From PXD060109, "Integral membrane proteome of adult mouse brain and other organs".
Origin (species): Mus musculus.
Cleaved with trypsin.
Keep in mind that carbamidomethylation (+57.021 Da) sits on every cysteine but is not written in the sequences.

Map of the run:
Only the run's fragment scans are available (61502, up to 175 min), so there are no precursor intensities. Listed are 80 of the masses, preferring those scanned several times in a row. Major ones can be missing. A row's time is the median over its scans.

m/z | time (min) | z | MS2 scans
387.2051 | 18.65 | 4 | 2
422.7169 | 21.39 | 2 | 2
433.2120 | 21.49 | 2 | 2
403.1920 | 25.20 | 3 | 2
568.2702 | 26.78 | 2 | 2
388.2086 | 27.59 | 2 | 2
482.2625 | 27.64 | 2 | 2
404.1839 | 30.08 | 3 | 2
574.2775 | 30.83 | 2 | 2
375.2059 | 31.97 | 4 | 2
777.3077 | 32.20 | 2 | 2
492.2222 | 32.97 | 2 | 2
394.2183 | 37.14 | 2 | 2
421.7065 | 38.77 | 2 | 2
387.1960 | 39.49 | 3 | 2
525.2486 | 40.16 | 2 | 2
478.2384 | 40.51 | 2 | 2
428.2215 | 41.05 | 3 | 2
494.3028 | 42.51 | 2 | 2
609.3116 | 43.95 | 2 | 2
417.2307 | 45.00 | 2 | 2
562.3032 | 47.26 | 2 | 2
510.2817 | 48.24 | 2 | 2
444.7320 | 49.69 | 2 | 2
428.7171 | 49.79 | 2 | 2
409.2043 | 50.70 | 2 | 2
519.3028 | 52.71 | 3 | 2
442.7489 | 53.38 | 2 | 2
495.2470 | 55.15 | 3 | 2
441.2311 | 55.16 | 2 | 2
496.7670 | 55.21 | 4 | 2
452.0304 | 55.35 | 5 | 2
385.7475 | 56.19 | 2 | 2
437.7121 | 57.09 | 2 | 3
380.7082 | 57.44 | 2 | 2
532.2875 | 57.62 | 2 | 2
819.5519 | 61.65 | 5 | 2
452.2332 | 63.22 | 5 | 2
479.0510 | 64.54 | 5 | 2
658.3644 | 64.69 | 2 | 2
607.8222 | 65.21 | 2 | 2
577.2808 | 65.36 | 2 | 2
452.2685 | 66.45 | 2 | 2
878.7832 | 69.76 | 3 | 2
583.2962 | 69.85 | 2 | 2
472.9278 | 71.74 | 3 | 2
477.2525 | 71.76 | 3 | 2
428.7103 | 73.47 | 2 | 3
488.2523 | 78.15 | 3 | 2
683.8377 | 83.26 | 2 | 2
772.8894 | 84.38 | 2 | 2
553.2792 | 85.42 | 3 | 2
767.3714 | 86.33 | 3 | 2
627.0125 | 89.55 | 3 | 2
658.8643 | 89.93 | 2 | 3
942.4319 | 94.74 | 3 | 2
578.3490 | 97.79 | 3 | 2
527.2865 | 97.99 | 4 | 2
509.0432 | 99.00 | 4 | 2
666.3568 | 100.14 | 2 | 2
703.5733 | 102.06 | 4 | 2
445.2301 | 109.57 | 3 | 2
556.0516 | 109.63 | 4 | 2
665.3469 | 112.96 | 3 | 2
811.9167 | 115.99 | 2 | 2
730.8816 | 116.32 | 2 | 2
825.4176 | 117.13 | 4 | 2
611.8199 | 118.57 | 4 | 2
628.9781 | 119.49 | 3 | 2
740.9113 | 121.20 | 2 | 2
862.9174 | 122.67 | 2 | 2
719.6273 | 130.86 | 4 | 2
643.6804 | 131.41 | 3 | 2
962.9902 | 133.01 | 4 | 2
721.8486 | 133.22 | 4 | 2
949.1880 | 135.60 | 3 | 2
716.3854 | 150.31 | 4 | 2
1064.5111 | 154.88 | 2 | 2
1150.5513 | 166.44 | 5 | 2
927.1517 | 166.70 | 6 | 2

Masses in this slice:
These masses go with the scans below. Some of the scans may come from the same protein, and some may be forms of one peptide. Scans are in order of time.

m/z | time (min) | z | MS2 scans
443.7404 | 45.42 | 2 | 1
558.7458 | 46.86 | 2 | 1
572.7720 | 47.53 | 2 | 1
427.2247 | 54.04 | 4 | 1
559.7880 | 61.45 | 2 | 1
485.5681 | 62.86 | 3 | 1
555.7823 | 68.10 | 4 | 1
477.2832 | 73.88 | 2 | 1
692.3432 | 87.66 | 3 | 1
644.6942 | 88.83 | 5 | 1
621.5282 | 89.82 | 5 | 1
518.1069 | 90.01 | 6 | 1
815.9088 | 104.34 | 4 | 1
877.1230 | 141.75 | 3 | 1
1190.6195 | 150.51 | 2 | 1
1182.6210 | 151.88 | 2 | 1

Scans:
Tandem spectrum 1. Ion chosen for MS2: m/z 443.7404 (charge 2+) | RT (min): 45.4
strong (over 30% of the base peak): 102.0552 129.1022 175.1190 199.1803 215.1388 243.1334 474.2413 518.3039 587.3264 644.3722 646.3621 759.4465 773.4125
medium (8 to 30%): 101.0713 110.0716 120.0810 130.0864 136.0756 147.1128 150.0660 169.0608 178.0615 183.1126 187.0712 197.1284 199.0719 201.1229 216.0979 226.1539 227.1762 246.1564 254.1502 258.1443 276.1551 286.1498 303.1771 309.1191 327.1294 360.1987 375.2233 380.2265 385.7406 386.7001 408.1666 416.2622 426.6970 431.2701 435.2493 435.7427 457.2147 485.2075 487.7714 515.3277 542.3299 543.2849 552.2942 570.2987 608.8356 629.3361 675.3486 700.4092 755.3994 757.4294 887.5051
Rank 1: EGLLNNAR, probability 0.99
Fragment matches:
mz,ion
102.0552,a1
169.0608,b2-H2O
175.1190,y1
187.0712,b2
246.1564,y2
360.1987,y3
457.2147,y4-NH3
474.2413,y4
570.2987,y5-NH3
587.3264,y5
700.4092,y6
757.4294,y7
Apparently also in the isolation window: LLESQLQSQKR (3+, m/z 443.92): b2 227.1762, y3 431.2701, y4 518.3039, y5 646.3621, y6 759.4465, y7 887.5051

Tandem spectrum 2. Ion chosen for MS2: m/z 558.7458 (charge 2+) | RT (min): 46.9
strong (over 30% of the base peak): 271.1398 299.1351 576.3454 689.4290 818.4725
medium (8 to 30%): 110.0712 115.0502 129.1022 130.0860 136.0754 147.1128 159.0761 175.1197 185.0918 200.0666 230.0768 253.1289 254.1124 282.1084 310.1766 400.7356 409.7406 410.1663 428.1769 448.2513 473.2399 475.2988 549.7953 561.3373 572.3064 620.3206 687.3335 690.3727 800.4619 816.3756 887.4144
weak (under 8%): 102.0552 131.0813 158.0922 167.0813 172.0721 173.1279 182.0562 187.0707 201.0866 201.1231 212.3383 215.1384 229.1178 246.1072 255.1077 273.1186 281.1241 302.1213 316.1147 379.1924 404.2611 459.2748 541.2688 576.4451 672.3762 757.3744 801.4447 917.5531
Rank 1: GGDAEDVYYK, probability 0.99
Fragment matches:
mz,ion
102.0552,imm. E
115.0502,b2
129.1022,y1-H2O
130.0860,y1-NH3
136.0754,imm. Y
147.1128,y1
230.0768,b3
310.1766,y2
473.2399,y3
572.3064,y4
687.3335,y5
816.3756,y6
887.4144,y7

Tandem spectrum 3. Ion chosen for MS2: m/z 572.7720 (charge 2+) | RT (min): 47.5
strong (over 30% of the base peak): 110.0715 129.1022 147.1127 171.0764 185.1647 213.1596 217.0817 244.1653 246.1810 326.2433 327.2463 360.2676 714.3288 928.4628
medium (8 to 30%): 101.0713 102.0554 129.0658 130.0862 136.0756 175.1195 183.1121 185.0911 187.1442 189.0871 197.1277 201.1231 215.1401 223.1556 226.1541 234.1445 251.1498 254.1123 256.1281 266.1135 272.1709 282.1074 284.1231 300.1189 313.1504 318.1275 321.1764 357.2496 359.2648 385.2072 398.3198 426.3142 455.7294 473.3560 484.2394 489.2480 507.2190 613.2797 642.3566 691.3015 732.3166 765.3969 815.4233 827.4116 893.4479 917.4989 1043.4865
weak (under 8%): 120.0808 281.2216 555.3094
Rank 1: TDTLTEYSSK, probability 0.99
Fragment matches:
mz,ion
102.0554,imm. E
129.1022,y1-H2O
130.0862,y1-NH3
136.0756,imm. Y
147.1127,y1
189.0871,a2
217.0817,b2
234.1445,y2
300.1189,b3-H2O
318.1275,b3
321.1764,y3
455.7294,y8-H2O++
484.2394,y4
613.2797,y5
714.3288,y6
827.4116,y7
928.4628,y8
1043.4865,y9

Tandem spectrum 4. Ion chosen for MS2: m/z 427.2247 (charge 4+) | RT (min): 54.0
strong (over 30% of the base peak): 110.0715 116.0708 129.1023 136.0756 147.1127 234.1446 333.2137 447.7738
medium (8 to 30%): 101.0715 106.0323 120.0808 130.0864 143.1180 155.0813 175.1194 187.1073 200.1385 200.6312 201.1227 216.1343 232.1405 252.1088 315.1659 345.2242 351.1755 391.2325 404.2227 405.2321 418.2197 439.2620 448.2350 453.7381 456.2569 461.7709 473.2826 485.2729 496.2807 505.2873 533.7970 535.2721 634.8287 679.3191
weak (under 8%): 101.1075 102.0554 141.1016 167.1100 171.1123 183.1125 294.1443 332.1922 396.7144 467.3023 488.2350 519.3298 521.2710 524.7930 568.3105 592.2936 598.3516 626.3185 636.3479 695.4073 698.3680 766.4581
Rank 1: NHVHPLHAYYQLGR via the M+1 peak, probability 0.99
Fragment matches:
mz,ion
101.0715,imm. Q
110.0715,imm. H
136.0756,imm. Y
175.1194,y1
232.1405,y2
252.1088,b2
345.2242,y3
351.1755,b3
418.2197,b7++
453.7381,b8++
456.2569,y4-NH3
473.2826,y4
488.2350,b4
535.2721,b9++
636.3479,y5
698.3680,b6

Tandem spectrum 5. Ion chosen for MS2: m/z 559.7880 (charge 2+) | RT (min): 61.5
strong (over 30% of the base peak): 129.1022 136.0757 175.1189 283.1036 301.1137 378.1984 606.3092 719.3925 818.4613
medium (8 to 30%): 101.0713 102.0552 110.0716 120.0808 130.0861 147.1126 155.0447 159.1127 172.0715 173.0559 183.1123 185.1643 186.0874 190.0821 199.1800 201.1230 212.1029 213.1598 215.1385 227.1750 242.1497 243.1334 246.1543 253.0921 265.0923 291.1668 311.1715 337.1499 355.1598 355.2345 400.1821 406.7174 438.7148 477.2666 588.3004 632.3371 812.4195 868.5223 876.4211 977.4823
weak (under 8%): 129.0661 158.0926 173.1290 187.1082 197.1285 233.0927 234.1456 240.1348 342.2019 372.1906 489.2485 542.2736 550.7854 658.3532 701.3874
Rank 1: no reliable match

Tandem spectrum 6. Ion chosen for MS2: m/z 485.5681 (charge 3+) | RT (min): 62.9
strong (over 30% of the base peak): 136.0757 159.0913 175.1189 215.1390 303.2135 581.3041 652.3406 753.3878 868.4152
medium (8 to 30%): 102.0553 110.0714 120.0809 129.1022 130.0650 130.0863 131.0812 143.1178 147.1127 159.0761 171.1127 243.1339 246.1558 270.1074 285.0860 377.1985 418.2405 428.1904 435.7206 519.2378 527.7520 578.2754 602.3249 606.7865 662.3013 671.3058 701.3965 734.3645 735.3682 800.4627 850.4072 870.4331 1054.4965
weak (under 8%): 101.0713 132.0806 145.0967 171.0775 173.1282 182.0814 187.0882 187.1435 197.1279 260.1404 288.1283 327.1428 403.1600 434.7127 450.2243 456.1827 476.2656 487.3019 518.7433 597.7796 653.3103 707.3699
Rank 1: IEGTWDTAYDKR, probability 0.99
Fragment matches:
mz,ion
102.0553,imm. E
131.0812,GT-CO internal
136.0757,imm. Y
159.0761,GT internal
159.0913,imm. W
175.1189,y1
215.1390,a2
243.1339,b2
303.2135,y2
377.1985,y6++
403.1600,TWD internal
418.2405,y3
434.7127,y7++
518.7433,y8-H2O++
519.2378,y8-NH3++
527.7520,y8++
578.2754,y9++
581.3041,y4
597.7796,y10-H2O++
606.7865,y10++
652.3406,y5
662.3013,y11-H2O++
671.3058,y11++
753.3878,y6
850.4072,y7-H2O
868.4152,y7
1054.4965,y8

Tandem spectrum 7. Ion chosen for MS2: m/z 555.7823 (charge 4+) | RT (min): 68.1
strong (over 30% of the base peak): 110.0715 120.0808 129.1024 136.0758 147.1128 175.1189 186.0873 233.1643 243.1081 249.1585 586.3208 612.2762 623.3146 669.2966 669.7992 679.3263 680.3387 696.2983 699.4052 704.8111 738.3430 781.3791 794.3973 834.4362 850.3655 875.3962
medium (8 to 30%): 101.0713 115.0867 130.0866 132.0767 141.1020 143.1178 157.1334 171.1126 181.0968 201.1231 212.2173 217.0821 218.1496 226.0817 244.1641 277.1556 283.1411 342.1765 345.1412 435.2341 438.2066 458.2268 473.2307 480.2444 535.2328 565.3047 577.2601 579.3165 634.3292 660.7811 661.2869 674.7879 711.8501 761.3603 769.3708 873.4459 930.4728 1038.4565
Rank 1: IKSGEAIIANANYHDTSPYR, probability 0.99
Fragment matches:
mz,ion
110.0715,imm. H
136.0758,imm. Y
175.1189,y1
345.1412,SGEA internal
435.2341,y3
438.2066,y7++
586.3208,b6
612.2762,y10++
623.3146,y5
660.7811,y11-NH3++
661.2869,y11-NH3++ M+1
669.2966,y11++
669.7992,y11++ M+1
696.2983,y12-NH3++
699.4052,b7
704.8111,y12++
738.3430,y6
761.3603,y13++
875.3962,y7
1038.4565,y8

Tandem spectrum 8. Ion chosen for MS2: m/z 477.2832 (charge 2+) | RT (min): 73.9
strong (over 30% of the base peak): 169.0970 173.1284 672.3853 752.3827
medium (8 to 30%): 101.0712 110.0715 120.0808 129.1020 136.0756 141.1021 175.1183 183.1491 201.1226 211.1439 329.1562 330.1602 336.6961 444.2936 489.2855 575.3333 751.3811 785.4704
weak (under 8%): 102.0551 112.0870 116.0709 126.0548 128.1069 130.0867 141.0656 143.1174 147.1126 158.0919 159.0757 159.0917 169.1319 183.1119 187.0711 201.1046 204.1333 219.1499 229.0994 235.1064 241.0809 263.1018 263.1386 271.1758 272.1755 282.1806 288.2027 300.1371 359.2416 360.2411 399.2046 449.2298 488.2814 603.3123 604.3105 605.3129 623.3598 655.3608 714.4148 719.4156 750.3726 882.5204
Rank 1: APIPMAVVR, probability 0.99
Fragment matches:
mz,ion
112.0870,imm. R-NH3
141.1021,a2
158.0919,y1-NH3
169.0970,b2
175.1183,y1
282.1806,b3
300.1371,PMA internal
336.6961,y6++
399.2046,PMAV internal
444.2936,y4
575.3333,y5
655.3608,y6-NH3
672.3853,y6
785.4704,y7
882.5204,y8
Apparently also in the isolation window: TVFDEAIR (2+, m/z 475.75): b2 201.1226, y2 288.2027, y3 359.2416, y4 488.2814, y5 603.3123, y6 750.3726

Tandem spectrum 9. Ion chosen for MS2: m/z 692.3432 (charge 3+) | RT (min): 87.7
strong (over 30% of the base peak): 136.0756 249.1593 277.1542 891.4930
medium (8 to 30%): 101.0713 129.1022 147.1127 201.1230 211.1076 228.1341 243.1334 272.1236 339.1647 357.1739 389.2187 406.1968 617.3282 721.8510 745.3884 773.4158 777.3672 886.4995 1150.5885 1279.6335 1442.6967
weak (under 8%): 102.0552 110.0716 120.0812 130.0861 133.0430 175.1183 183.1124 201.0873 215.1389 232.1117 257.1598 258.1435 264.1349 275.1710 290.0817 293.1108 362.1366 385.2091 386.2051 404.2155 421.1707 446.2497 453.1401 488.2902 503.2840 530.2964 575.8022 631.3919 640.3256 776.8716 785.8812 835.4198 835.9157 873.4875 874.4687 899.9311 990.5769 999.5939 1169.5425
Rank 1: YLEVQYECVPYKVEQK, probability 0.99
Fragment matches:
mz,ion
101.0713,imm. Q
102.0552,imm. E
129.1022,y1-H2O
130.0861,y1-NH3
133.0430,imm. C(cam)
136.0756,imm. Y
147.1127,y1
215.1389,LE-CO internal
228.1341,VQ internal
243.1334,LE internal
249.1593,a2
257.1598,y2-H2O
258.1435,y2-NH3
275.1710,y2
277.1542,b2
290.0817,EC internal
293.1108,YE internal
339.1647,EVQ-H2O internal
357.1739,EVQ internal
386.2051,y3-H2O
389.2187,PYK internal
404.2155,y3
406.1968,b3
421.1707,QYE internal
446.2497,y7++
453.1401,YEC internal
503.2840,y4
575.8022,y9++
640.3256,y10++
721.8510,y11++
745.3884,PYKVEQ internal
776.8716,y12-H2O++
777.3672,y12-NH3++
785.8812,y12++
835.4198,y13++
835.9157,y13++ M+1
873.4875,y7-H2O
874.4687,y7-NH3
891.4930,y7
899.9311,y14++
1150.5885,y9
1279.6335,y10
1442.6967,y11
Apparently also in the isolation window: EAALILGVSPTANK (2+, m/z 692.40): b2 201.0873, b3 272.1236, b4 385.2091, y5 530.2964, y6 617.3282, y8 773.4158, y9 886.4995

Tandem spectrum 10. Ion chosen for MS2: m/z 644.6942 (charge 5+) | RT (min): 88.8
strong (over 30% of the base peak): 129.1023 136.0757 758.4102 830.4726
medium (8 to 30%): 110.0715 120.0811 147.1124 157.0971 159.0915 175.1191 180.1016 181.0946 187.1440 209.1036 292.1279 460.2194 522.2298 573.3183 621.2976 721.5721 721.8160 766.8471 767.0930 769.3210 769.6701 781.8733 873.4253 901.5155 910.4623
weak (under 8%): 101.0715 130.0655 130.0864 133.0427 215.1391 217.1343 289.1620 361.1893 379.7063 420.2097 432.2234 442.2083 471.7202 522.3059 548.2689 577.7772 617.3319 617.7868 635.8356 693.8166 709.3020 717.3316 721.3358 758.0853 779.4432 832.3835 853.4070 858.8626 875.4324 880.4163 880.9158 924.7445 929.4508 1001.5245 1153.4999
Rank 1: GVYQSEHLFESDHQSGAWCKDPLQASDK, probability 0.90
Fragment matches:
mz,ion
101.0715,imm. Q
110.0715,imm. H
120.0811,imm. F
129.1023,a2
130.0864,y1-NH3
133.0427,imm. C(cam)
136.0757,imm. Y
147.1124,y1
157.0971,b2
159.0915,imm. W
292.1279,YQ internal
379.7063,y7++
420.2097,y4
548.2689,y5
758.4102,y7
781.8733,y14++
873.4253,y8
924.7445,y24+++
1001.5245,y9
1153.4999,y20++

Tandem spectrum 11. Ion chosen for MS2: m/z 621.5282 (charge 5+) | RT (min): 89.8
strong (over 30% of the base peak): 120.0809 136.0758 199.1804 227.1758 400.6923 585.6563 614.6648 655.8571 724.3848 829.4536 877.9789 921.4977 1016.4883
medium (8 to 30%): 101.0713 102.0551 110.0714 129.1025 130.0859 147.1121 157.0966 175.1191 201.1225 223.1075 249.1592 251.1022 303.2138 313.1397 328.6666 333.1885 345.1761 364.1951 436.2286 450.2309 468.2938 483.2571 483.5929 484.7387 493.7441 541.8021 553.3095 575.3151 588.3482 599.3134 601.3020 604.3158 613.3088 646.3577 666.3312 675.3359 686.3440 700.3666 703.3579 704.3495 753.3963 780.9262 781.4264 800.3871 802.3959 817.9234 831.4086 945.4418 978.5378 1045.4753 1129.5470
Rank 1: SGPVHHGQVSYISPPIHLDSELERPPVR, probability 0.90
Fragment matches:
mz,ion
101.0713,imm. Q
102.0551,imm. E
110.0714,imm. H
136.0758,imm. Y
175.1191,y1
201.1225,IS internal
223.1075,SY-CO internal
251.1022,SY internal
400.6923,b8++
450.2309,b9++
468.2938,y4
483.2571,y12+++
483.5929,y12+++ M+1
484.7387,b10-H2O++
493.7441,b10++
541.8021,y9++
553.3095,y14+++
585.6563,y15+++
599.3134,y10++
614.6648,y16+++
655.8571,y11++
666.3312,b13-H2O++
675.3359,b13++
724.3848,y12++
780.9262,y13++
781.4264,y13++ M+1
800.3871,b8
829.4536,y14++
877.9789,y15++
921.4977,y16++
978.5378,y8-NH3

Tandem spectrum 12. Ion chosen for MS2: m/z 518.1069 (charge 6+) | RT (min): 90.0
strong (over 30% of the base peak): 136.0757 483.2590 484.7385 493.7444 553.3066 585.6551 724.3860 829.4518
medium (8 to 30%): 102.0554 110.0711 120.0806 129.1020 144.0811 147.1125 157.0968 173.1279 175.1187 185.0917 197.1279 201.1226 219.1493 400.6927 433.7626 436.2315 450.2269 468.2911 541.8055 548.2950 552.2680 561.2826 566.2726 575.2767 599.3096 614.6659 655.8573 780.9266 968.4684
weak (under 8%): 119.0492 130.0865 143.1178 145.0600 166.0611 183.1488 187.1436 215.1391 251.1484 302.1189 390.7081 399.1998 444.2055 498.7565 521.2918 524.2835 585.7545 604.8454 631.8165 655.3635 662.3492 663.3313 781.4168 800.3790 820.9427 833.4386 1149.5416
Same neutral mass as scan 11, at another charge and at about the same time. Shared peaks include scan 11's y11++, y12++, y12+++, y13++, y14++, y14+++, y15+++ and y16+++.
Rank 1: SGPVHHGQVSYISPPIHLDSELERPPVR, probability 0.99
Fragment matches:
mz,ion
102.0554,imm. E
110.0711,imm. H
136.0757,imm. Y
145.0600,b2
157.0968,SP-CO internal
173.1279,IS-CO internal
175.1187,y1
185.0917,SP internal
197.1279,PV internal
201.1226,IS internal
251.1484,IH internal
400.6927,b8++
433.7626,y7++
450.2269,b9++
468.2911,y4
483.2590,y12+++
484.7385,b10-H2O++
493.7444,b10++
541.8055,y9++
553.3066,y14+++
566.2726,b11-H2O++
575.2767,b11++
585.6551,y15+++
599.3096,y10++
614.6659,y16+++
631.8165,b12++
655.8573,y11++
724.3860,y12++
780.9266,y13++
800.3790,b8
820.9427,y14-NH3++
829.4518,y14++
968.4684,b10-H2O
1149.5416,b11

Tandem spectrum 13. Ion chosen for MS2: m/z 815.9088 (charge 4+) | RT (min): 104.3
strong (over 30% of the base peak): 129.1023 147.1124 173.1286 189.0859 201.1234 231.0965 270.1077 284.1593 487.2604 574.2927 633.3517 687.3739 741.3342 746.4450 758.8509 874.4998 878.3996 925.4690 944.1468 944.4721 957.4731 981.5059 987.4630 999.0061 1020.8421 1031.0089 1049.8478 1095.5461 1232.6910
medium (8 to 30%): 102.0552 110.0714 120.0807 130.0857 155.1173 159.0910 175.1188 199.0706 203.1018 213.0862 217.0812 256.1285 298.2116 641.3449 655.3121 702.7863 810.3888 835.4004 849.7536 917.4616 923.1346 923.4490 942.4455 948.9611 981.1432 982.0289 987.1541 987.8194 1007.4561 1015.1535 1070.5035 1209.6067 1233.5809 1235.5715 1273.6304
Rank 1: LSTEGNLEDLKFPENM[Oxidation]GHGSTIQLSANTLK, probability 0.90
Fragment matches:
mz,ion
102.0552,imm. E
110.0714,imm. H
120.0807,imm. F
129.1023,y1-H2O
130.0857,y1-NH3
147.1124,y1
173.1286,a2
201.1234,b2
284.1593,b3-H2O
633.3517,y6
746.4450,y7
835.4004,b15-H2O++
874.4998,y8
925.4690,y18-CH4SO++
944.1468,y26+++
948.9611,y18-NH3++
957.4731,y18++
987.1541,y27+++
999.0061,y19-CH4SO++
1020.8421,y28+++
1031.0089,y19++
1049.8478,y29+++
1232.6910,y12
1273.6304,y23++

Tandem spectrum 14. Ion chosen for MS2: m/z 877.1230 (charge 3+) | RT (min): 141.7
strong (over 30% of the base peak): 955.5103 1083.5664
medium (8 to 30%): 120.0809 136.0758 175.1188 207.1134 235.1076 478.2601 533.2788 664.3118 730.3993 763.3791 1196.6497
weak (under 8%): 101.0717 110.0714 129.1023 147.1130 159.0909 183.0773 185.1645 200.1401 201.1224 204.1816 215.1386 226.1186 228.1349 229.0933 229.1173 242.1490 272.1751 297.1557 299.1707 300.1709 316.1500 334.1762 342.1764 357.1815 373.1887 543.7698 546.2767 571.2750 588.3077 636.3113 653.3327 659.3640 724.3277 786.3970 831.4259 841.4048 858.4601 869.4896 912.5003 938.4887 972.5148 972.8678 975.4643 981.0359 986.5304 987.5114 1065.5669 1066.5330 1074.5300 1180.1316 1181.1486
Rank 1: AYVQAMVETVNNLLQPQALNAWR, probability 0.99
Fragment matches:
mz,ion
101.0717,imm. Q
136.0758,imm. Y
159.0909,imm. W
175.1188,y1
200.1401,VQ-CO internal
201.1224,TV internal
207.1134,a2
226.1186,QP internal
228.1349,VQ internal
229.0933,NN internal
229.1173,VE internal
235.1076,b2
242.1490,LQ internal
297.1557,PQA internal
299.1707,VQA internal
334.1762,b3
342.1764,NNL internal
478.2601,y8++
533.2788,b5
546.2767,y4
659.3640,y5
664.3118,b6
730.3993,y6
763.3791,b7
858.4601,y7
938.4887,y8-NH3
955.5103,y8
975.4643,b9-H2O
1066.5330,y9-NH3
1074.5300,b10-H2O
1083.5664,y9
1196.6497,y10

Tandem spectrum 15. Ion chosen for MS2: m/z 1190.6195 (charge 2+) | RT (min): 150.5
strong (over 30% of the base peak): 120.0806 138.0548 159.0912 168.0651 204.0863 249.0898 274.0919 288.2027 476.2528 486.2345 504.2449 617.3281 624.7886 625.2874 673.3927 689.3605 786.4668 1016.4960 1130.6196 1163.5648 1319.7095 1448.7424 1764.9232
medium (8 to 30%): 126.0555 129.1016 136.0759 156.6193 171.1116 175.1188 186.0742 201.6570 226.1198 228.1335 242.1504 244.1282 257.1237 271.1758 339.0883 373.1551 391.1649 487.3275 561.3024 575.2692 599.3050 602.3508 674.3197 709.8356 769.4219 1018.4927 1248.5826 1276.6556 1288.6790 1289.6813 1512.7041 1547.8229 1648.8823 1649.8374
Rank 1: AATM[Oxidation]LLDTVEESAFVLADNLLK, probability 0.99
Fragment matches:
mz,ion
120.0806,imm. F
129.1016,y1-H2O
226.1198,b3-H2O
244.1282,b3
373.1551,b4-H2O
391.1649,b4
476.2528,a5
486.2345,b5-H2O
487.3275,y4
504.2449,b5
602.3508,y5
617.3281,b6
673.3927,y6
786.4668,y7
1319.7095,y12
1448.7424,y13
1547.8229,y14
1648.8823,y15

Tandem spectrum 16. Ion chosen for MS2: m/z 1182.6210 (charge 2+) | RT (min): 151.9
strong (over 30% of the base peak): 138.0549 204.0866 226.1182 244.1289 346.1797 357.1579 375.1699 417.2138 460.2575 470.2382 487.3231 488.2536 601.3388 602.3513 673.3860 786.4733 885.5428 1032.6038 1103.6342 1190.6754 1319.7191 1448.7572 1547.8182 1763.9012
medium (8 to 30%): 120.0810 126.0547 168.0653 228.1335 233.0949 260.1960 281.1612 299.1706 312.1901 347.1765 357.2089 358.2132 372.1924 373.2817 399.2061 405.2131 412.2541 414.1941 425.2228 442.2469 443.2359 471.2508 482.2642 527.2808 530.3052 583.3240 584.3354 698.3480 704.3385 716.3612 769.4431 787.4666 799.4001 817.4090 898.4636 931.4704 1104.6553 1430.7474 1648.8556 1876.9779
Against scan 15, the neutral mass is about 16.00 Da lighter. The peaks in common include that scan's y4, y5, y6, y7, y12, y13, y14 and y15. Moved by the same mass: scan 15's b4 to 375.1699, b5 to 488.2536, b6 to 601.3388.
Rank 1: AATMLLDTVEESAFVLADNLLK, probability 0.99
Fragment matches:
mz,ion
120.0810,imm. F
226.1182,b3-H2O
228.1335,NL internal
233.0949,TM internal
244.1289,b3
260.1960,y2
346.1797,TML internal
347.1765,a4
357.1579,b4-H2O
358.2132,MLL internal
373.2817,y3
375.1699,b4
405.2131,SAFV internal
414.1941,LADN internal
417.2138,ATML internal
460.2575,a5
470.2382,b5-H2O
487.3231,y4
488.2536,b5
583.3240,b6-H2O
584.3354,y5-H2O
601.3388,b6
602.3513,y5
673.3860,y6
698.3480,b7-H2O
716.3612,b7
769.4431,y7-NH3
786.4733,y7
799.4001,b8-H2O
817.4090,b8
885.5428,y8
898.4636,b9-H2O
1032.6038,y9
1103.6342,y10
1190.6754,y11
1319.7191,y12
1430.7474,y13-H2O
1448.7572,y13
1547.8182,y14
1648.8556,y15
1763.9012,y16
1876.9779,y17

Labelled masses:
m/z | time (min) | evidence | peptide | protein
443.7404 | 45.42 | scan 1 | EGLLNNAR | Adgrl3
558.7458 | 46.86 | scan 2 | GGDAEDVYYK | Adgrl3
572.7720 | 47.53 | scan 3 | TDTLTEYSSK | Adgrl3
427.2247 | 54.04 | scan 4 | NHVHPLHAYYQLGR via the M+1 peak | Adgrl3
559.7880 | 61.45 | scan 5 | not assigned | -
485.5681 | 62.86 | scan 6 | IEGTWDTAYDKR | Adgrl3
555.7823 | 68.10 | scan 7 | IKSGEAIIANANYHDTSPYR | Adgrl3
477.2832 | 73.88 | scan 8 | APIPMAVVR | Adgrl3
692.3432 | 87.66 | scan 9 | YLEVQYECVPYKVEQK | Adgrl3
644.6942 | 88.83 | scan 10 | GVYQSEHLFESDHQSGAWCKDPLQASDK | Adgrl3
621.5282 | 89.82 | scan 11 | SGPVHHGQVSYISPPIHLDSELERPPVR | Adgrl3
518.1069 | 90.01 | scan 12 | SGPVHHGQVSYISPPIHLDSELERPPVR | Adgrl3
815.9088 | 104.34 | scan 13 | LSTEGNLEDLKFPENM[Oxidation]GHGSTIQLSANTLK | Adgrl3
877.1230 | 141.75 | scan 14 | AYVQAMVETVNNLLQPQALNAWR | Adgrl3
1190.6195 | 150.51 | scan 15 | AATM[Oxidation]LLDTVEESAFVLADNLLK | Adgrl3
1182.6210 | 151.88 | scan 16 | AATMLLDTVEESAFVLADNLLK | Adgrl3

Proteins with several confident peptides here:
- Scans 1, 2, 3, 4, 6, 7, 8, 9, 10, 11, 12, 13, 14, 15 and 16: 13 peptides of Adhesion G protein-coupled receptor L3 (Adgrl3, Q80TS3). These scans cover residues 91-99, 184-199, 209-236, 247-256, 305-324, 365-376, 466-493, 701-723, 733-754, 772-801, 1272-1279, 1475-1484 and 1493-1506 of its 1537 residues.